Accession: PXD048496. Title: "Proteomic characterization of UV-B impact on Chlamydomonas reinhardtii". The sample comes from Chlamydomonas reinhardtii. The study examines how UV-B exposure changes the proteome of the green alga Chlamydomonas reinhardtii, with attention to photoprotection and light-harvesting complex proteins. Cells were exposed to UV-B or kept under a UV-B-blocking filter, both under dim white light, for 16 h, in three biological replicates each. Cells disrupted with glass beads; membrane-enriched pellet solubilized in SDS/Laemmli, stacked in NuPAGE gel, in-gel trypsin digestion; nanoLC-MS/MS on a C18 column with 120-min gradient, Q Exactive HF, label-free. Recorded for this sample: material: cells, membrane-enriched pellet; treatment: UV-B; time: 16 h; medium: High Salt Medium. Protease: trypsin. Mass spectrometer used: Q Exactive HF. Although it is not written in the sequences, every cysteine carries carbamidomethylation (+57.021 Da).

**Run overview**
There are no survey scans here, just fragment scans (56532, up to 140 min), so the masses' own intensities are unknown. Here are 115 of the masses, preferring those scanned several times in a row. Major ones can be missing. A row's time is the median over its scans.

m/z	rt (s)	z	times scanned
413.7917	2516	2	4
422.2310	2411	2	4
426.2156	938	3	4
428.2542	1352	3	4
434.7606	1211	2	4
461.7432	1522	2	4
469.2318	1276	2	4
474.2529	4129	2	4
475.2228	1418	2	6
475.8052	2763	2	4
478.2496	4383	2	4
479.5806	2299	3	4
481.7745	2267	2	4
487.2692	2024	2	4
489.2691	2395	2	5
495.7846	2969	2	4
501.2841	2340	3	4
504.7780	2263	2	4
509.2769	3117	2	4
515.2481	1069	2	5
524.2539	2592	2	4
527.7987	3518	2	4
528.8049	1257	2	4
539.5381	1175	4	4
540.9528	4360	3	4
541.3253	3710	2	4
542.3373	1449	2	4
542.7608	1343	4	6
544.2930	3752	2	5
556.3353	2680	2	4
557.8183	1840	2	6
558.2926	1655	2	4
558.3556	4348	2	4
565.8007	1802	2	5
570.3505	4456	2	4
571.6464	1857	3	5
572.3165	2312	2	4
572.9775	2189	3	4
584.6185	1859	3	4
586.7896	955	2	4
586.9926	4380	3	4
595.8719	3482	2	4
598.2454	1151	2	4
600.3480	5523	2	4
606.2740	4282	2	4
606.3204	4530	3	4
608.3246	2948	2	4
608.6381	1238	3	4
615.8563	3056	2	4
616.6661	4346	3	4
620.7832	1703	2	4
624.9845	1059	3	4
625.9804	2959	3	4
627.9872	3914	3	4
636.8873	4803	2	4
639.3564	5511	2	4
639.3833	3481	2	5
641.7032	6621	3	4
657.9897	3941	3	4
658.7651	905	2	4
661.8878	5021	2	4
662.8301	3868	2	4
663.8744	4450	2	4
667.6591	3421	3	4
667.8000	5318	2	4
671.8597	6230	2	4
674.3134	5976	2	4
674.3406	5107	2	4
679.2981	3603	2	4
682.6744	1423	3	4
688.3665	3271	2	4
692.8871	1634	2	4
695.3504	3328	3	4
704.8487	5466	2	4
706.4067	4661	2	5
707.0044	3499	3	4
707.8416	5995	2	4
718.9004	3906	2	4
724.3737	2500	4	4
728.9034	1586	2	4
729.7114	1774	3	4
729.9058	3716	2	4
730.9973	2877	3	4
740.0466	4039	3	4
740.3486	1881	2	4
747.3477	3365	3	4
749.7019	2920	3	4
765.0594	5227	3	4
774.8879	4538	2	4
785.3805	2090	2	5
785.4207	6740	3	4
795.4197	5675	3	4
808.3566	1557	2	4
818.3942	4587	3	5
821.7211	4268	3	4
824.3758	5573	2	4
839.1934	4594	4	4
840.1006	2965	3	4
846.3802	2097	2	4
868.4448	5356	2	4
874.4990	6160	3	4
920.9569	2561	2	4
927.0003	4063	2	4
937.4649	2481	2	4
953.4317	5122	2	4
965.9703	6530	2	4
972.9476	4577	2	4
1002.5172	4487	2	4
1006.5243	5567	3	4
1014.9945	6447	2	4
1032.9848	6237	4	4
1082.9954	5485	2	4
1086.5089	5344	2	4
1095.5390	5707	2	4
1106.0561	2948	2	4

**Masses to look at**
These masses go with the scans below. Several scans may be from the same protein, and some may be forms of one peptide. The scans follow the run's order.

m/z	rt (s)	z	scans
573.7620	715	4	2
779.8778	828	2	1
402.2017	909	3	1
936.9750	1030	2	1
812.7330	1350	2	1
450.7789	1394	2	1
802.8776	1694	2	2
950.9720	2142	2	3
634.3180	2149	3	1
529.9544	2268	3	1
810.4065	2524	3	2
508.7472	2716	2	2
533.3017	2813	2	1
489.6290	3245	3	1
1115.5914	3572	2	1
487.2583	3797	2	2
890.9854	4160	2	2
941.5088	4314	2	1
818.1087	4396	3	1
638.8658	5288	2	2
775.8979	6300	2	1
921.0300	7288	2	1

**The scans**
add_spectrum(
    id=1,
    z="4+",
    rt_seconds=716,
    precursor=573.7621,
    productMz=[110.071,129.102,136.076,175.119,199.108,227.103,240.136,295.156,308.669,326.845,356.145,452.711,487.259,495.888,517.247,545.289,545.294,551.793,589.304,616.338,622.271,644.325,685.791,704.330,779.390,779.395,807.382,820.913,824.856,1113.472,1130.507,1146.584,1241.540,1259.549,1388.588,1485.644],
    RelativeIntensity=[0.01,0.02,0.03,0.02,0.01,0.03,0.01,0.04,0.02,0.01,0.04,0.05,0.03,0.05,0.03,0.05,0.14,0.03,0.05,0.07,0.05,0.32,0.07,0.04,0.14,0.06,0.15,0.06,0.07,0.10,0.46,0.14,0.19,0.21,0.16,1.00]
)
Peptide call: (pyro)-QRPAHAYPEEPEAEDERER
Assignment confidence: 99%
From: Hflx-type G domain-containing protein (CHLRE_16g665650v5, A0A2K3CTV7)
Fragment ions:
mz,ion
1485.64,y12
1130.51,y9
644.33,b6
1259.55,y10
1241.54,y10-H2O
1388.59,y11
807.38,b7
1113.47,y9-NH3
824.86,y13²⁺
685.79,y11-H2O²⁺
779.40,a7
589.30,y4
495.89,y12³⁺
452.71,y7²⁺
704.33,y5
295.16,y4²⁺
356.15,int(PEE)
227.10,int(PE)
136.08,immonium Y
517.25,b9²⁺
175.12,y1
110.07,immonium H
199.11,int(PE-CO)

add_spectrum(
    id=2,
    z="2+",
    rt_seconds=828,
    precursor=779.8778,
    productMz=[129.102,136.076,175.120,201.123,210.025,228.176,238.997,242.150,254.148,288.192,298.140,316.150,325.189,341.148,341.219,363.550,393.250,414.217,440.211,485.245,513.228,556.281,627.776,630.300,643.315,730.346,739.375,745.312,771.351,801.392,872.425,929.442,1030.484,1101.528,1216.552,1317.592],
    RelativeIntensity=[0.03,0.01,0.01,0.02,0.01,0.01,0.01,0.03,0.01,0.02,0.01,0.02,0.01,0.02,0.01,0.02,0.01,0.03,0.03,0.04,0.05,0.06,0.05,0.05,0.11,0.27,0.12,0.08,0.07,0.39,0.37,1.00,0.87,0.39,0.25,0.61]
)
Peptide call: AAVTDATGAASSAAAD(-h2o)AR
Assignment confidence: 85%
From: Uncharacterized protein (CHLRE_06g263250v5, A0A2K3DMT2)
Fragment ions:
mz,ion
929.44,y11
1030.48,y12
1317.59,y15
1101.53,y13
801.39,y9
872.43,y10
730.35,y8
1216.55,y14
643.32,y7
771.35,prec-NH3²⁺
556.28,y6
630.30,b7
485.25,y5
242.15,b3
440.21,b5-H2O
414.22,y4
201.12,int(VT)
316.15,int(VTD)
298.14,int(VTD-H2O)
325.19,b4-H2O
175.12,y1

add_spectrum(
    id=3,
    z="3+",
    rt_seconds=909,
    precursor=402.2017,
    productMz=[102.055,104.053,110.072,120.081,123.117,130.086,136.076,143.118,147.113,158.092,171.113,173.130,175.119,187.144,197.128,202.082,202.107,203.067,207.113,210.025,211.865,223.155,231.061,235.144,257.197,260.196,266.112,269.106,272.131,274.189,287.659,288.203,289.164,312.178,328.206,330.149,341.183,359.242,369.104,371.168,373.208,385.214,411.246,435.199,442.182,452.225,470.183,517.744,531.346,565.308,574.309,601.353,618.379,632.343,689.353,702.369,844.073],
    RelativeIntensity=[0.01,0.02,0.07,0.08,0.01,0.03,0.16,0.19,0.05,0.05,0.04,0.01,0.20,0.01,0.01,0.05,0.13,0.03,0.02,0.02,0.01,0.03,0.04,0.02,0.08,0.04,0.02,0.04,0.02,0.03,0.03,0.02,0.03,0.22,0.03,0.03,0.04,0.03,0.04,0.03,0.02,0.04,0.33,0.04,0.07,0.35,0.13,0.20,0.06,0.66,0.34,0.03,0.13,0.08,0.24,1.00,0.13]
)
Peptide call: GLGGSMHIYNR
Assignment confidence: 99%
From: Pyruvate dehydrogenase E1 component subunit alpha (CHLRE_07g337650v5, A0A2K3DKC3)
Fragment ions:
mz,ion
702.37,y5
565.31,y4
452.23,y3
517.74,y9²⁺
175.12,y1
143.12,a2
136.08,immonium Y
110.07,immonium H
202.08,int(GGS)
158.09,y1-NH3
171.11,b2
435.20,y3-NH3
269.11,int(MH)
289.16,y2
104.05,immonium M

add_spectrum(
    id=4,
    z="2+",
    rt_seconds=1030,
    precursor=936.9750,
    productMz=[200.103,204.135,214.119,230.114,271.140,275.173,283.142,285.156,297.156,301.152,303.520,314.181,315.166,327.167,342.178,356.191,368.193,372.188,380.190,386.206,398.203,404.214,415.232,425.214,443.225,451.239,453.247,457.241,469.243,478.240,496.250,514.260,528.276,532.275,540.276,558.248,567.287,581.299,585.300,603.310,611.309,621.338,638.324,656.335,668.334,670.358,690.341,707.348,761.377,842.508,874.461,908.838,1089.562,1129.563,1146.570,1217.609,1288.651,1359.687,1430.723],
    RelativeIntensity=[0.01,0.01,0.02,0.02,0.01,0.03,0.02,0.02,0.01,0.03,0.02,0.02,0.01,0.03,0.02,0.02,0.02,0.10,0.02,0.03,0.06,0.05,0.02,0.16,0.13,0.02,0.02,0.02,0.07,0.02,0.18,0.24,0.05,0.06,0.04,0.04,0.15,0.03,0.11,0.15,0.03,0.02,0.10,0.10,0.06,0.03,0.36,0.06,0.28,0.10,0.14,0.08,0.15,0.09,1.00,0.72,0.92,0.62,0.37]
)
Peptide call: AAATGAAAAAGSQLASAQEAGK
Assignment confidence: 99%
From: Uncharacterized protein (CHLRE_06g263250v5, A0A2K3DMT2)
Fragment ions:
mz,ion
1146.57,y12
1288.65,y14
1217.61,y13
1359.69,y15
1430.72,y16
690.34,y7
761.38,y8
514.26,b7
496.25,b7-H2O
425.21,b6-H2O
567.29,b8-H2O
603.31,y6
1089.56,y11
874.46,y9
443.23,b6
585.30,b8
638.32,b9-H2O
656.34,b9
372.19,b5
1129.56,y12-NH3
532.28,y5
707.35,y16-NH3²⁺
404.21,y4
275.17,y3
386.21,y4-H2O
301.15,int(AATG)
415.23,a6
214.12,b3
285.16,int(AAAA)
230.11,int(ATG)
271.14,int(GAAA)
297.16,b4-H2O
315.17,b4
204.14,y2
200.10,int(AQ)

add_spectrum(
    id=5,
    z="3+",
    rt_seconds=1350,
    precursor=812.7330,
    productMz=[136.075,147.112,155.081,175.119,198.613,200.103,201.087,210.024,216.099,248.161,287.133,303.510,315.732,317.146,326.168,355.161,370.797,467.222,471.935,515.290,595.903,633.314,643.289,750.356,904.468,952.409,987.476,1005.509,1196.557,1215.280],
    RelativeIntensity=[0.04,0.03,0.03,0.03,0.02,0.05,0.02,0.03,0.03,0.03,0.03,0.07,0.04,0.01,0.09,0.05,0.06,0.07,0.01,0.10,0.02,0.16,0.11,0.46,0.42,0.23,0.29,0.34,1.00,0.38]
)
Peptide call: GAAESTASAASGALGTQTGTLQEQTK
Assignment confidence: 60%
From: Uncharacterized protein (CHLRE_06g263250v5, A0A2K3DMT2), if the peptide is right
Fragment ions:
mz,ion
904.47,y8
1005.51,y9
633.31,y5
200.10,b3
287.13,int(GTQ)
248.16,y2
216.10,int(ASG)
147.11,y1
317.15,int(SAAS)

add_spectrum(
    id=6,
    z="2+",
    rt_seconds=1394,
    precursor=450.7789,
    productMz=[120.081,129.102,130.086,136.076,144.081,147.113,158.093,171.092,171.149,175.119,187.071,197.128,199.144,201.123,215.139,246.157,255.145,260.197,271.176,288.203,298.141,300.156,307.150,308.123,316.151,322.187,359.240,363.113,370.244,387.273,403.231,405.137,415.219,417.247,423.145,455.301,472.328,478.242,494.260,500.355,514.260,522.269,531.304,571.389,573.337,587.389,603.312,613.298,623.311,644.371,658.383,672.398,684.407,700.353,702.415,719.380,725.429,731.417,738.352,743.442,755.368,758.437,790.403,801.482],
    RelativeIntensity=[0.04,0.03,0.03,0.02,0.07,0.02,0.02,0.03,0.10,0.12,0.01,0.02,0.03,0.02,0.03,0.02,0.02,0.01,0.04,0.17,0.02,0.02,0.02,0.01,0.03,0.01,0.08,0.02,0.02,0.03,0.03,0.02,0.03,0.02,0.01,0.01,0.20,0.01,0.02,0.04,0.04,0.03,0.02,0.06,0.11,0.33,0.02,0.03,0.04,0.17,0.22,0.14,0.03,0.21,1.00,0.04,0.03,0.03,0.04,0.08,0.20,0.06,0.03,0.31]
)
Peptide call: VVDSIVLR
Assignment confidence: 99%
From: Amine oxidase domain-containing protein (CHLRE_13g587500v5, A0A2K3D0T7)
Fragment ions:
mz,ion
702.42,y6
587.39,y5
801.48,y7
288.20,y2
175.12,y1
171.15,a2
500.36,y4
271.18,y2-NH3
684.41,y6-H2O
387.27,y3
316.15,int(DSI)
199.14,b2
415.22,int(VDSI)
201.12,int(SI)
158.09,y1-NH3
370.24,y3-NH3
298.14,int(DSI-H2O)

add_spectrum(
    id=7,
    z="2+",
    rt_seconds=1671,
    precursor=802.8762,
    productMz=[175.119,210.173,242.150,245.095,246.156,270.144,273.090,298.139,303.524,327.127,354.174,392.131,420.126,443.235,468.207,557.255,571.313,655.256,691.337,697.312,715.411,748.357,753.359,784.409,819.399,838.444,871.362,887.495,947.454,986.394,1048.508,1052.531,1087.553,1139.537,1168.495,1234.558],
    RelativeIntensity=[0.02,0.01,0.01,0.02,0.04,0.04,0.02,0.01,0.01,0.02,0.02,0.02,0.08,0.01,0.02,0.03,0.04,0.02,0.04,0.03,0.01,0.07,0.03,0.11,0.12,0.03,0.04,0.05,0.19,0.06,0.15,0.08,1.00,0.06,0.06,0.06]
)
Peptide call: (fo)-AAVTDATGAASSAAADAR
Assignment confidence: 85%
From: Uncharacterized protein (CHLRE_06g263250v5, A0A2K3DMT2)
Fragment ions:
mz,ion
947.45,y11
1048.51,y12
819.40,y9
748.36,y8
1234.56,y14
246.16,y2
270.14,b3
753.36,y17²⁺
697.31,b8-H2O
557.26,b6
468.21,b5-H2O
175.12,y1
242.15,a3

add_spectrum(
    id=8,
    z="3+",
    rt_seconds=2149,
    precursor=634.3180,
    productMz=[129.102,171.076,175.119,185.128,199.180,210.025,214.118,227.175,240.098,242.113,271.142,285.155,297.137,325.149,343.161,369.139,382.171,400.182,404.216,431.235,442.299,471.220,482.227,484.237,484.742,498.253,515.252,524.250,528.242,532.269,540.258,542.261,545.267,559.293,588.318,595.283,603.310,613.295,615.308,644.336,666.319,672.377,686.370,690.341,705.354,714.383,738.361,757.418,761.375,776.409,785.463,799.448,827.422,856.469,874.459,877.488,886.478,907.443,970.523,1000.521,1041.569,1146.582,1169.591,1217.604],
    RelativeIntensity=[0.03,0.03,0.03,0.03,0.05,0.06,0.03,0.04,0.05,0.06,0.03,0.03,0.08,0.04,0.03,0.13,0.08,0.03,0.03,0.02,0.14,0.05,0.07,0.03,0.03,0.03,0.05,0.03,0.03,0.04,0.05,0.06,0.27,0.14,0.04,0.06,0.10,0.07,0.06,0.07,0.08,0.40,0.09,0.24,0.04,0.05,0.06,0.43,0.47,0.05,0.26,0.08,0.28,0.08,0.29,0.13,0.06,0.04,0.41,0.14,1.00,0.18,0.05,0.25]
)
Relative to scan 4, this peptide measures about 28.00 Da heavier. Recurring here: that scan's y4, y5, y6, y7, y8, y9, y12 and y13. Moved by the same mass: scan 4's b3 to 242.11, b4 to 343.16, b5 to 400.18, b6 to 471.22, b7 to 542.26.
Peptide call: (fo)-AAATGAAAAAGSQLASAQEAGK
Assignment confidence: 80%
From: Uncharacterized protein (CHLRE_06g263250v5, A0A2K3DMT2), if the peptide is right
Fragment ions:
mz,ion
761.38,y8
874.46,y9
1217.60,y13
690.34,y7
1146.58,y12
603.31,y6
666.32,b9-H2O
382.17,b5-H2O
613.30,b8
242.11,b3
542.26,b7
595.28,b8-H2O
515.25,y5-NH3
471.22,b6
325.15,b4-H2O
532.27,y5
171.08,b2
214.12,a3
404.22,y4
400.18,b5
271.14,int(GAAA)
129.10,y1-H2O
343.16,b4
285.16,int(AAAA)
524.25,b7-H2O

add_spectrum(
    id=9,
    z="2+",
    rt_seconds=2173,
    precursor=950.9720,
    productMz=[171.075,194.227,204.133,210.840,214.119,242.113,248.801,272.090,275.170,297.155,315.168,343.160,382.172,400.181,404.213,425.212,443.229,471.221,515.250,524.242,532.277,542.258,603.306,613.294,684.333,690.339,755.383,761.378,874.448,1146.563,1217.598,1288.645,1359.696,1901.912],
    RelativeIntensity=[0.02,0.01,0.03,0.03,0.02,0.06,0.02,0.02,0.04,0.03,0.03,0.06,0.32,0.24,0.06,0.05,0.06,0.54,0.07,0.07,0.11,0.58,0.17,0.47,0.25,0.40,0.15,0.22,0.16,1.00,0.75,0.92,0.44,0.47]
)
Compared with scan 4, the neutral mass is about 27.99 Da heavier. Shared peaks include scan 4's y6, y7, y8, y9, y12, y13, y14 and y15. Shifted by that mass: scan 4's b3 to 242.11, b4 to 343.16, b5 to 400.18, b6 to 471.22, b7 to 542.26.
Peptide call: (fo)-AAATGAAAAAGSQLASAQEAGK
Assignment confidence: 90%
From: Uncharacterized protein (CHLRE_06g263250v5, A0A2K3DMT2)
Fragment ions:
mz,ion
1146.56,y12
1288.65,y14
1217.60,y13
542.26,b7
471.22,b6
613.29,b8
1359.70,y15
690.34,y7
382.17,b5-H2O
684.33,b9
400.18,b5
761.38,y8
603.31,y6
874.45,y9
755.38,b10
532.28,y5
524.24,b7-H2O
515.25,y5-NH3
343.16,b4
242.11,b3
404.21,y4
275.17,y3
204.13,y2
214.12,a3
171.08,b2

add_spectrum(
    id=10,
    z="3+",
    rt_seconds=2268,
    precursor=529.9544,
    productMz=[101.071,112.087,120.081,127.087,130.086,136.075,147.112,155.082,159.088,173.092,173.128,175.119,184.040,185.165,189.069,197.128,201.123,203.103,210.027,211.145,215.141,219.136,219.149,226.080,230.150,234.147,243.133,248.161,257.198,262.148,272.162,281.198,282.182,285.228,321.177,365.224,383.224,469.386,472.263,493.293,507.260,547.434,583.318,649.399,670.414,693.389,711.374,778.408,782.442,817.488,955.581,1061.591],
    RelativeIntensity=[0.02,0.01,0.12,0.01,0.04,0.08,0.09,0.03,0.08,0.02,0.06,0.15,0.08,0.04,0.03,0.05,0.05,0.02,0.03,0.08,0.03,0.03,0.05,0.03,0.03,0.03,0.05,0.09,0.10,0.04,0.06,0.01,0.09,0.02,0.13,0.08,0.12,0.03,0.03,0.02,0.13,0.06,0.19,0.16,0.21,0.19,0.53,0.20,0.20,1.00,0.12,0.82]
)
Peptide call: SLRPEQVSALWSSK
Assignment confidence: 99%
From: MIF4G domain-containing protein (CHLRE_12g524100v5, A0A2K3D496)
Fragment ions:
mz,ion
711.37,b6
778.41,y7
583.32,b5
321.18,y3
507.26,y4
147.11,y1
173.13,a2
272.16,int(SAL)
201.12,b2
130.09,y1-NH3
234.15,y2
101.07,immonium Q
112.09,immonium R-NH3

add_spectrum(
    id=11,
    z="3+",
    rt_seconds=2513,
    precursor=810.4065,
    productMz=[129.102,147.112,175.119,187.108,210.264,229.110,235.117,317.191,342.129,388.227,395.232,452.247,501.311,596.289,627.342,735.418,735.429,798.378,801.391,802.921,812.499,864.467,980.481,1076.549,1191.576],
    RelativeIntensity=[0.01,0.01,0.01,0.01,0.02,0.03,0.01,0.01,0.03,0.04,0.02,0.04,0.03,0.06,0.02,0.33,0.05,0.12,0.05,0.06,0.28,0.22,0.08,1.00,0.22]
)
Peptide call: LGGGGQQAEILDVDPDEPHIAAAR
Assignment confidence: 90%
From: Amine oxidase domain-containing protein (CHLRE_13g587500v5, A0A2K3D0T7)
Fragment ions:
mz,ion
1076.55,y10
1191.58,y11
864.47,y8
798.38,b9
980.48,y18²⁺
596.29,y11²⁺
735.43,y7
388.23,y4
342.13,int(PDE)
501.31,y5
175.12,y1
317.19,y3
235.12,int(PH)

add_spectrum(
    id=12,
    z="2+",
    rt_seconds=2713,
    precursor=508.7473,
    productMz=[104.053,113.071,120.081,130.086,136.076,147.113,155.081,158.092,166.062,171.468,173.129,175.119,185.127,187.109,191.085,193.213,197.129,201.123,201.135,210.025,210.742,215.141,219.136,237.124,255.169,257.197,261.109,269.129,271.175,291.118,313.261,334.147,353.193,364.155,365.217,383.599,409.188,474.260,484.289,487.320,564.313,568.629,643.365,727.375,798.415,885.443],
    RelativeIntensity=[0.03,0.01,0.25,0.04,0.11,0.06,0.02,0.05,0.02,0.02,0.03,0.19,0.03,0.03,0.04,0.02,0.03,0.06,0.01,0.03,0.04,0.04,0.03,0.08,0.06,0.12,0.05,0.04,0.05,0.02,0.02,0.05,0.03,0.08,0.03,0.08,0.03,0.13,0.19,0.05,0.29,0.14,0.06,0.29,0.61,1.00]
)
Peptide call: MSAYELFR
Assignment confidence: 99%
From: Amine oxidase domain-containing protein (CHLRE_13g587500v5, A0A2K3D0T7)
Fragment ions:
mz,ion
885.44,y7
798.42,y6
727.38,y5
564.31,y4
120.08,immonium F
175.12,y1
136.08,immonium Y
158.09,y1-NH3
191.09,a2
104.05,immonium M

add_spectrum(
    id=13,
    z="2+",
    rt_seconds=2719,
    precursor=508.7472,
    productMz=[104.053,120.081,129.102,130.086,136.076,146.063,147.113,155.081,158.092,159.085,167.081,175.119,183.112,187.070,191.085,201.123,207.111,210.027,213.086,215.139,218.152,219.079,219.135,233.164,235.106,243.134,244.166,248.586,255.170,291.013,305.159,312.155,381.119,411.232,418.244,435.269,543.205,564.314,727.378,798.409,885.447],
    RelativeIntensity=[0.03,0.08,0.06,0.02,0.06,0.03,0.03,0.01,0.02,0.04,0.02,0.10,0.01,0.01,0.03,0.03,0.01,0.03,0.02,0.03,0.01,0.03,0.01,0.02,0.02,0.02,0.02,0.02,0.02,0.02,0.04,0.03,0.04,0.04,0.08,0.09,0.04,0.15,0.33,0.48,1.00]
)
Same precursor as scan 12 and at about the same time. The peaks in common include that scan's y1, y4, y5, y6 and y7.
Peptide call: MSAYELFR
Assignment confidence: 99%
From: Amine oxidase domain-containing protein (CHLRE_13g587500v5, A0A2K3D0T7)
Fragment ions:
mz,ion
885.45,y7
798.41,y6
727.38,y5
564.31,y4
175.12,y1
435.27,y3
120.08,immonium F
418.24,y3-NH3
136.08,immonium Y
305.16,y2-NH3
191.09,a2
104.05,immonium M
219.08,b2
215.14,int(EL-CO)
158.09,y1-NH3
243.13,int(EL)
235.11,int(AY)
207.11,int(AY-CO)

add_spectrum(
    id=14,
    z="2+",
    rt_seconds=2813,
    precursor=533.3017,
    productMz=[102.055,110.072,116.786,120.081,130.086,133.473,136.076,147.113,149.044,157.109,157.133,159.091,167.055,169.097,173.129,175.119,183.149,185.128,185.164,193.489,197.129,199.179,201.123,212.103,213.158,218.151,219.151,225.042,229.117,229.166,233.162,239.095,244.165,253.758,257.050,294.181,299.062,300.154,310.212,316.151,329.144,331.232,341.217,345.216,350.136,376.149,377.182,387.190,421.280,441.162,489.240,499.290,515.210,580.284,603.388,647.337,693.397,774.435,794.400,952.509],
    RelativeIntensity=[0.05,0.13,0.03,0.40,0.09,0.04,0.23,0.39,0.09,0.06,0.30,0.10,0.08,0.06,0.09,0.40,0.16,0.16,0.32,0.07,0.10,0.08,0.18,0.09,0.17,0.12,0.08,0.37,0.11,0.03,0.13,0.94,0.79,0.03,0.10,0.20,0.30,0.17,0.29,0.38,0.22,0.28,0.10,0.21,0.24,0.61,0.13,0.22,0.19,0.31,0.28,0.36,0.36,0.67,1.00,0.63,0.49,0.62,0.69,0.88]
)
Peptide call: LADYPIVFK
Assignment confidence: 98%
From: MIF4G domain-containing protein (CHLRE_12g524100v5, A0A2K3D496)
Fragment ions:
mz,ion
603.39,y5
952.51,y8
376.15,int(DYP)
120.08,immonium F
147.11,y1
157.13,a2
310.21,int(PIV)
350.14,int(ADY)
136.08,immonium Y
294.18,y2
300.15,b3
185.13,b2
130.09,y1-NH3

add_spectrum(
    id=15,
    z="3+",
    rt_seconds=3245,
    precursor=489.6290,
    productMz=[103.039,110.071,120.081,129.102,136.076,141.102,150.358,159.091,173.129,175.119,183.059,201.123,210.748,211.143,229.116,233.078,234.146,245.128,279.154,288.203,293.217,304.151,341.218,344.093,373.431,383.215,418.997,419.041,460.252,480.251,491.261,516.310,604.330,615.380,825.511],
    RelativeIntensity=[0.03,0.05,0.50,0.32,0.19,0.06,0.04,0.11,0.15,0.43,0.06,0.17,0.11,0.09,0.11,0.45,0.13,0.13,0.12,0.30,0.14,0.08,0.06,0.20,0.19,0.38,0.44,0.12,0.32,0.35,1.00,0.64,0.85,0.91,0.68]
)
Peptide call: KAPPTFPIVVEIR
Assignment confidence: 90%
From: AAA+ ATPase domain-containing protein (CHLRE_12g496150v5, A0A2K3D3J4)
Fragment ions:
mz,ion
615.38,y5
825.51,y7
516.31,y4
120.08,immonium F
175.12,y1
288.20,y2

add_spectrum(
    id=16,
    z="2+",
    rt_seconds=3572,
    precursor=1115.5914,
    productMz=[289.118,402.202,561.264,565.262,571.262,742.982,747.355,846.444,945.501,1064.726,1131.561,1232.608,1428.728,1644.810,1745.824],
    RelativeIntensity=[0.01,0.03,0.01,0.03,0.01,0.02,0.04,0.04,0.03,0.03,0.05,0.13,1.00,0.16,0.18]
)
Peptide call: LVTGLTTDPVTGEVVSVEAADR isolated at M+1
Assignment confidence: 90%
From: Amine oxidase domain-containing protein (CHLRE_13g587500v5, A0A2K3D0T7)
Fragment ions:
mz,ion
1428.73,y14
1745.82,y17
1644.81,y16
1232.61,y12
1131.56,y11
747.36,y7
846.44,y8
945.50,y9
561.26,y5

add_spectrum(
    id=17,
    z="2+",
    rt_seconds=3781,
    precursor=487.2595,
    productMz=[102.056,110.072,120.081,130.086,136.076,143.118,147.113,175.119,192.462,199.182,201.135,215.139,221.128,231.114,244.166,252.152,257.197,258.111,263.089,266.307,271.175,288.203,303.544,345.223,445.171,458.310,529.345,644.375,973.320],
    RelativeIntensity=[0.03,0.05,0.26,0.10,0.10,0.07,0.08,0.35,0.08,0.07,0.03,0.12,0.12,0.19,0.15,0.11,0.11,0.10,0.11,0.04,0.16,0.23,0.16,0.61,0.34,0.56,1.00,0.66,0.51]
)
Peptide call: (pyro)-QFADALGIR
Assignment confidence: 99%
From: Amine oxidase domain-containing protein (CHLRE_13g587500v5, A0A2K3D0T7)
Fragment ions:
mz,ion
529.35,y5
644.38,y6
345.22,y3
458.31,y4
175.12,y1
445.17,b4
120.08,immonium F
288.20,y2
231.11,a2
271.18,y2-NH3

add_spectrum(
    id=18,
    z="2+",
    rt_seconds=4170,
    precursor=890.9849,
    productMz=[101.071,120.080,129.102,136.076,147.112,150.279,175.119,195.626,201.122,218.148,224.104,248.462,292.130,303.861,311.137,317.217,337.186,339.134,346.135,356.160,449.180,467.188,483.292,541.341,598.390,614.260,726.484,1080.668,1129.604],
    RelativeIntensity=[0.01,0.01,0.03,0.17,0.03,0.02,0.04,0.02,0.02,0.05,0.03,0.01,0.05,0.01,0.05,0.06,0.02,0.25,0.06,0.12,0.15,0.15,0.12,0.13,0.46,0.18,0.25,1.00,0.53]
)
Peptide call: (fo)-FYQFSPASVKPAIVAK
Assignment confidence: 85%
From: Eukaryotic translation initiation factor 3 subunit K (CHLRE_12g515650v5, A8JHW7)
Fragment ions:
mz,ion
1080.67,y11
598.39,y6
726.48,y7
339.13,b2
614.26,b4
136.08,immonium Y
467.19,b3
449.18,b3-H2O
483.29,int(PASVK)
317.22,y3
218.15,y2
311.14,a2
292.13,int(YQ)
147.11,y1
129.10,y1-H2O
201.12,y2-NH3
101.07,immonium Q
120.08,immonium F

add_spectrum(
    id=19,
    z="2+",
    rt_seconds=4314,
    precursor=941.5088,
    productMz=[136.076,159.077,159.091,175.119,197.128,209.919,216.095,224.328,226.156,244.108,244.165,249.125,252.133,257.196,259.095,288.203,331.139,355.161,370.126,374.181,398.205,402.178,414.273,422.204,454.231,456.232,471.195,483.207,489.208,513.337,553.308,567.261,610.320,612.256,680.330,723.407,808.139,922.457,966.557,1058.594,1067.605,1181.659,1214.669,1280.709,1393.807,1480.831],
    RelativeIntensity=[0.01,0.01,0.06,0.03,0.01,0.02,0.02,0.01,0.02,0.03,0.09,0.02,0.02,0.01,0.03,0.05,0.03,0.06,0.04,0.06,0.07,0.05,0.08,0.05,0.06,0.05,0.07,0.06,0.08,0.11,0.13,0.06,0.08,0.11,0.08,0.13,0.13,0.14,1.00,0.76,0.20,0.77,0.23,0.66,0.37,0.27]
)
Peptide call: SAGWSIVNTPAGEVVGLPK
Assignment confidence: 99%
From: Eukaryotic translation initiation factor 3 subunit K (CHLRE_12g515650v5, A8JHW7)
Fragment ions:
mz,ion
966.56,y10
1181.66,y12
1280.71,y13
1393.81,y14
1480.83,y15
1067.61,y11
513.34,y5
244.17,y2
489.21,b5
414.27,y4
471.20,b5-H2O
374.18,a4
454.23,int(PAGEV)
159.09,immonium W
355.16,int(PAGE)
402.18,b4
331.14,int(GWS)
244.11,int(GW)
216.10,b3
226.16,y2-H2O
159.08,b2

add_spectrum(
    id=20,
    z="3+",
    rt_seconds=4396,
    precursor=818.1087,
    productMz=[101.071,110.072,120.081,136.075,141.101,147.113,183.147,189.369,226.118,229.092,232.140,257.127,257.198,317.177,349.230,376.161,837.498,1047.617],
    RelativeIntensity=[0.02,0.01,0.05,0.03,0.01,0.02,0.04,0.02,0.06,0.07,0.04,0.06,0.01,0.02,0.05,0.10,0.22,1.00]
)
Peptide call: NNFYGGNGIVGAQIPLGAGIALAHK
Assignment confidence: 60%
From: Pyruvate dehydrogenase E1 component subunit alpha (CHLRE_07g337650v5, A0A2K3DKC3), if the peptide is right
Fragment ions:
mz,ion
1047.62,y11
837.50,y9
376.16,b3
229.09,b2
120.08,immonium F
136.08,immonium Y
147.11,y1
101.07,immonium Q
110.07,immonium H

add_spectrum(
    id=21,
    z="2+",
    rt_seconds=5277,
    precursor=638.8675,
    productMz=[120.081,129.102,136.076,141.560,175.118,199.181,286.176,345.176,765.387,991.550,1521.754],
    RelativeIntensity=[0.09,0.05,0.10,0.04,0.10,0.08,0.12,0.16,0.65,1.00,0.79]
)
Peptide call: TALILDIFSQR
Assignment confidence: 90%
From: Hflx-type G domain-containing protein (CHLRE_16g665650v5, A0A2K3CTV7)
Fragment ions:
mz,ion
991.55,y8
765.39,y6
286.18,b3
175.12,y1
120.08,immonium F

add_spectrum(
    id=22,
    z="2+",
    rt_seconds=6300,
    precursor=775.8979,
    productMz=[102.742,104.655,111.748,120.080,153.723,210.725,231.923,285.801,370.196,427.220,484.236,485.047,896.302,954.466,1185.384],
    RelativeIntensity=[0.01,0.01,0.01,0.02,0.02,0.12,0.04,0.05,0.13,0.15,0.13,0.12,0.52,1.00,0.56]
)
Peptide call: (fo)-DLLGGIPGFYESVR
Assignment confidence: 40%
From: Eukaryotic translation initiation factor 3 subunit K (CHLRE_12g515650v5, A8JHW7), if the peptide is right
Fragment ions:
mz,ion
954.47,y8
427.22,b4
484.24,b5
370.20,b3
120.08,immonium F

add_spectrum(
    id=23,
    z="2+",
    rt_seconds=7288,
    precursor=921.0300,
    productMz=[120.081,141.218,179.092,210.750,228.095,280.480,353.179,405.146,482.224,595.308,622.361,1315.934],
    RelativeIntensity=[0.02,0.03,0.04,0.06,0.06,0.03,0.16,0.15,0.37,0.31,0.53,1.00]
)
Peptide call: (pyro)-QIQELVEAIVLPIQHK
Assignment confidence: 90%
From: AAA+ ATPase domain-containing protein (CHLRE_10g439150v5, A8IIP7)
Fragment ions:
mz,ion
622.36,y5
482.22,b4
595.31,b5
353.18,b3

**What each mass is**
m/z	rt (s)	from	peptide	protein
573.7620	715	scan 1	(pyro)-QRPAHAYPEEPEAEDERER	Hflx-type G domain-containing protein (A0A2K3CTV7)
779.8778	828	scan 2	AAVTDATGAASSAAAD(-h2o)AR	Uncharacterized protein (A0A2K3DMT2)
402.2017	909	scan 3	GLGGSMHIYNR	Pyruvate dehydrogenase E1 component subunit alpha (A0A2K3DKC3)
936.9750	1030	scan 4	AAATGAAAAAGSQLASAQEAGK	Uncharacterized protein (A0A2K3DMT2)
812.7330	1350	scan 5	GAAESTASAASGALGTQTGTLQEQTK (uncertain)	Uncharacterized protein (A0A2K3DMT2), if the peptide is right
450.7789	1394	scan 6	VVDSIVLR	Amine oxidase domain-containing protein (A0A2K3D0T7)
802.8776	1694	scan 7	(fo)-AAVTDATGAASSAAADAR	Uncharacterized protein (A0A2K3DMT2)
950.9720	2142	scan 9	(fo)-AAATGAAAAAGSQLASAQEAGK	Uncharacterized protein (A0A2K3DMT2)
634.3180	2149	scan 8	(fo)-AAATGAAAAAGSQLASAQEAGK (uncertain)	Uncharacterized protein (A0A2K3DMT2), if the peptide is right
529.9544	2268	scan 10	SLRPEQVSALWSSK	MIF4G domain-containing protein (A0A2K3D496)
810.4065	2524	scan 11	LGGGGQQAEILDVDPDEPHIAAAR	Amine oxidase domain-containing protein (A0A2K3D0T7)
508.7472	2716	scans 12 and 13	MSAYELFR	Amine oxidase domain-containing protein (A0A2K3D0T7)
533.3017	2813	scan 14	LADYPIVFK	MIF4G domain-containing protein (A0A2K3D496)
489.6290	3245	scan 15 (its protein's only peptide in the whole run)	KAPPTFPIVVEIR	AAA+ ATPase domain-containing protein (A0A2K3D3J4) (rests on one peptide)
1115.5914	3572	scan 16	LVTGLTTDPVTGEVVSVEAADR isolated at M+1	Amine oxidase domain-containing protein (A0A2K3D0T7)
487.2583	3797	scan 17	(pyro)-QFADALGIR	Amine oxidase domain-containing protein (A0A2K3D0T7)
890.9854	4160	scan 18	(fo)-FYQFSPASVKPAIVAK	Eukaryotic translation initiation factor 3 subunit K (A8JHW7)
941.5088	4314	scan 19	SAGWSIVNTPAGEVVGLPK	Eukaryotic translation initiation factor 3 subunit K (A8JHW7)
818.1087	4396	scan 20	NNFYGGNGIVGAQIPLGAGIALAHK (uncertain)	Pyruvate dehydrogenase E1 component subunit alpha (A0A2K3DKC3), if the peptide is right
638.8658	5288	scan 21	TALILDIFSQR	Hflx-type G domain-containing protein (A0A2K3CTV7)
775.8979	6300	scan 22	(fo)-DLLGGIPGFYESVR (only a guess)	Eukaryotic translation initiation factor 3 subunit K (A8JHW7), if the peptide is right
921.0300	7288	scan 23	(pyro)-QIQELVEAIVLPIQHK	AAA+ ATPase domain-containing protein (A8IIP7)

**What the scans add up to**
- Scans 1 and 21: 2 peptides of Hflx-type G domain-containing protein (CHLRE_16g665650v5, A0A2K3CTV7). These scans cover residues 70-88 and 198-208 of its 534 residues.
- Scans 2, 4, 7 and 9: 2 peptides of Uncharacterized protein (CHLRE_06g263250v5, A0A2K3DMT2). These scans cover residues 156-195 of its 3721 residues. Scans 5 and 8 may belong here too.
- Scans 6, 11, 12, 13, 16 and 17: 5 peptides of Amine oxidase domain-containing protein (CHLRE_13g587500v5, A0A2K3D0T7). These scans cover residues 240-247, 328-349, 485-492, 555-578 and 586-594 of its 598 residues.
- Scans 10 and 14: 2 peptides of MIF4G domain-containing protein (CHLRE_12g524100v5, A0A2K3D496). These scans cover residues 636-644 and 791-804 of its 1196 residues.
- Scans 18 and 19: 2 peptides of Eukaryotic translation initiation factor 3 subunit K (CHLRE_12g515650v5, A8JHW7). These scans cover residues 43-58 and 170-188 of its 219 residues. Scan 22 may belong here too.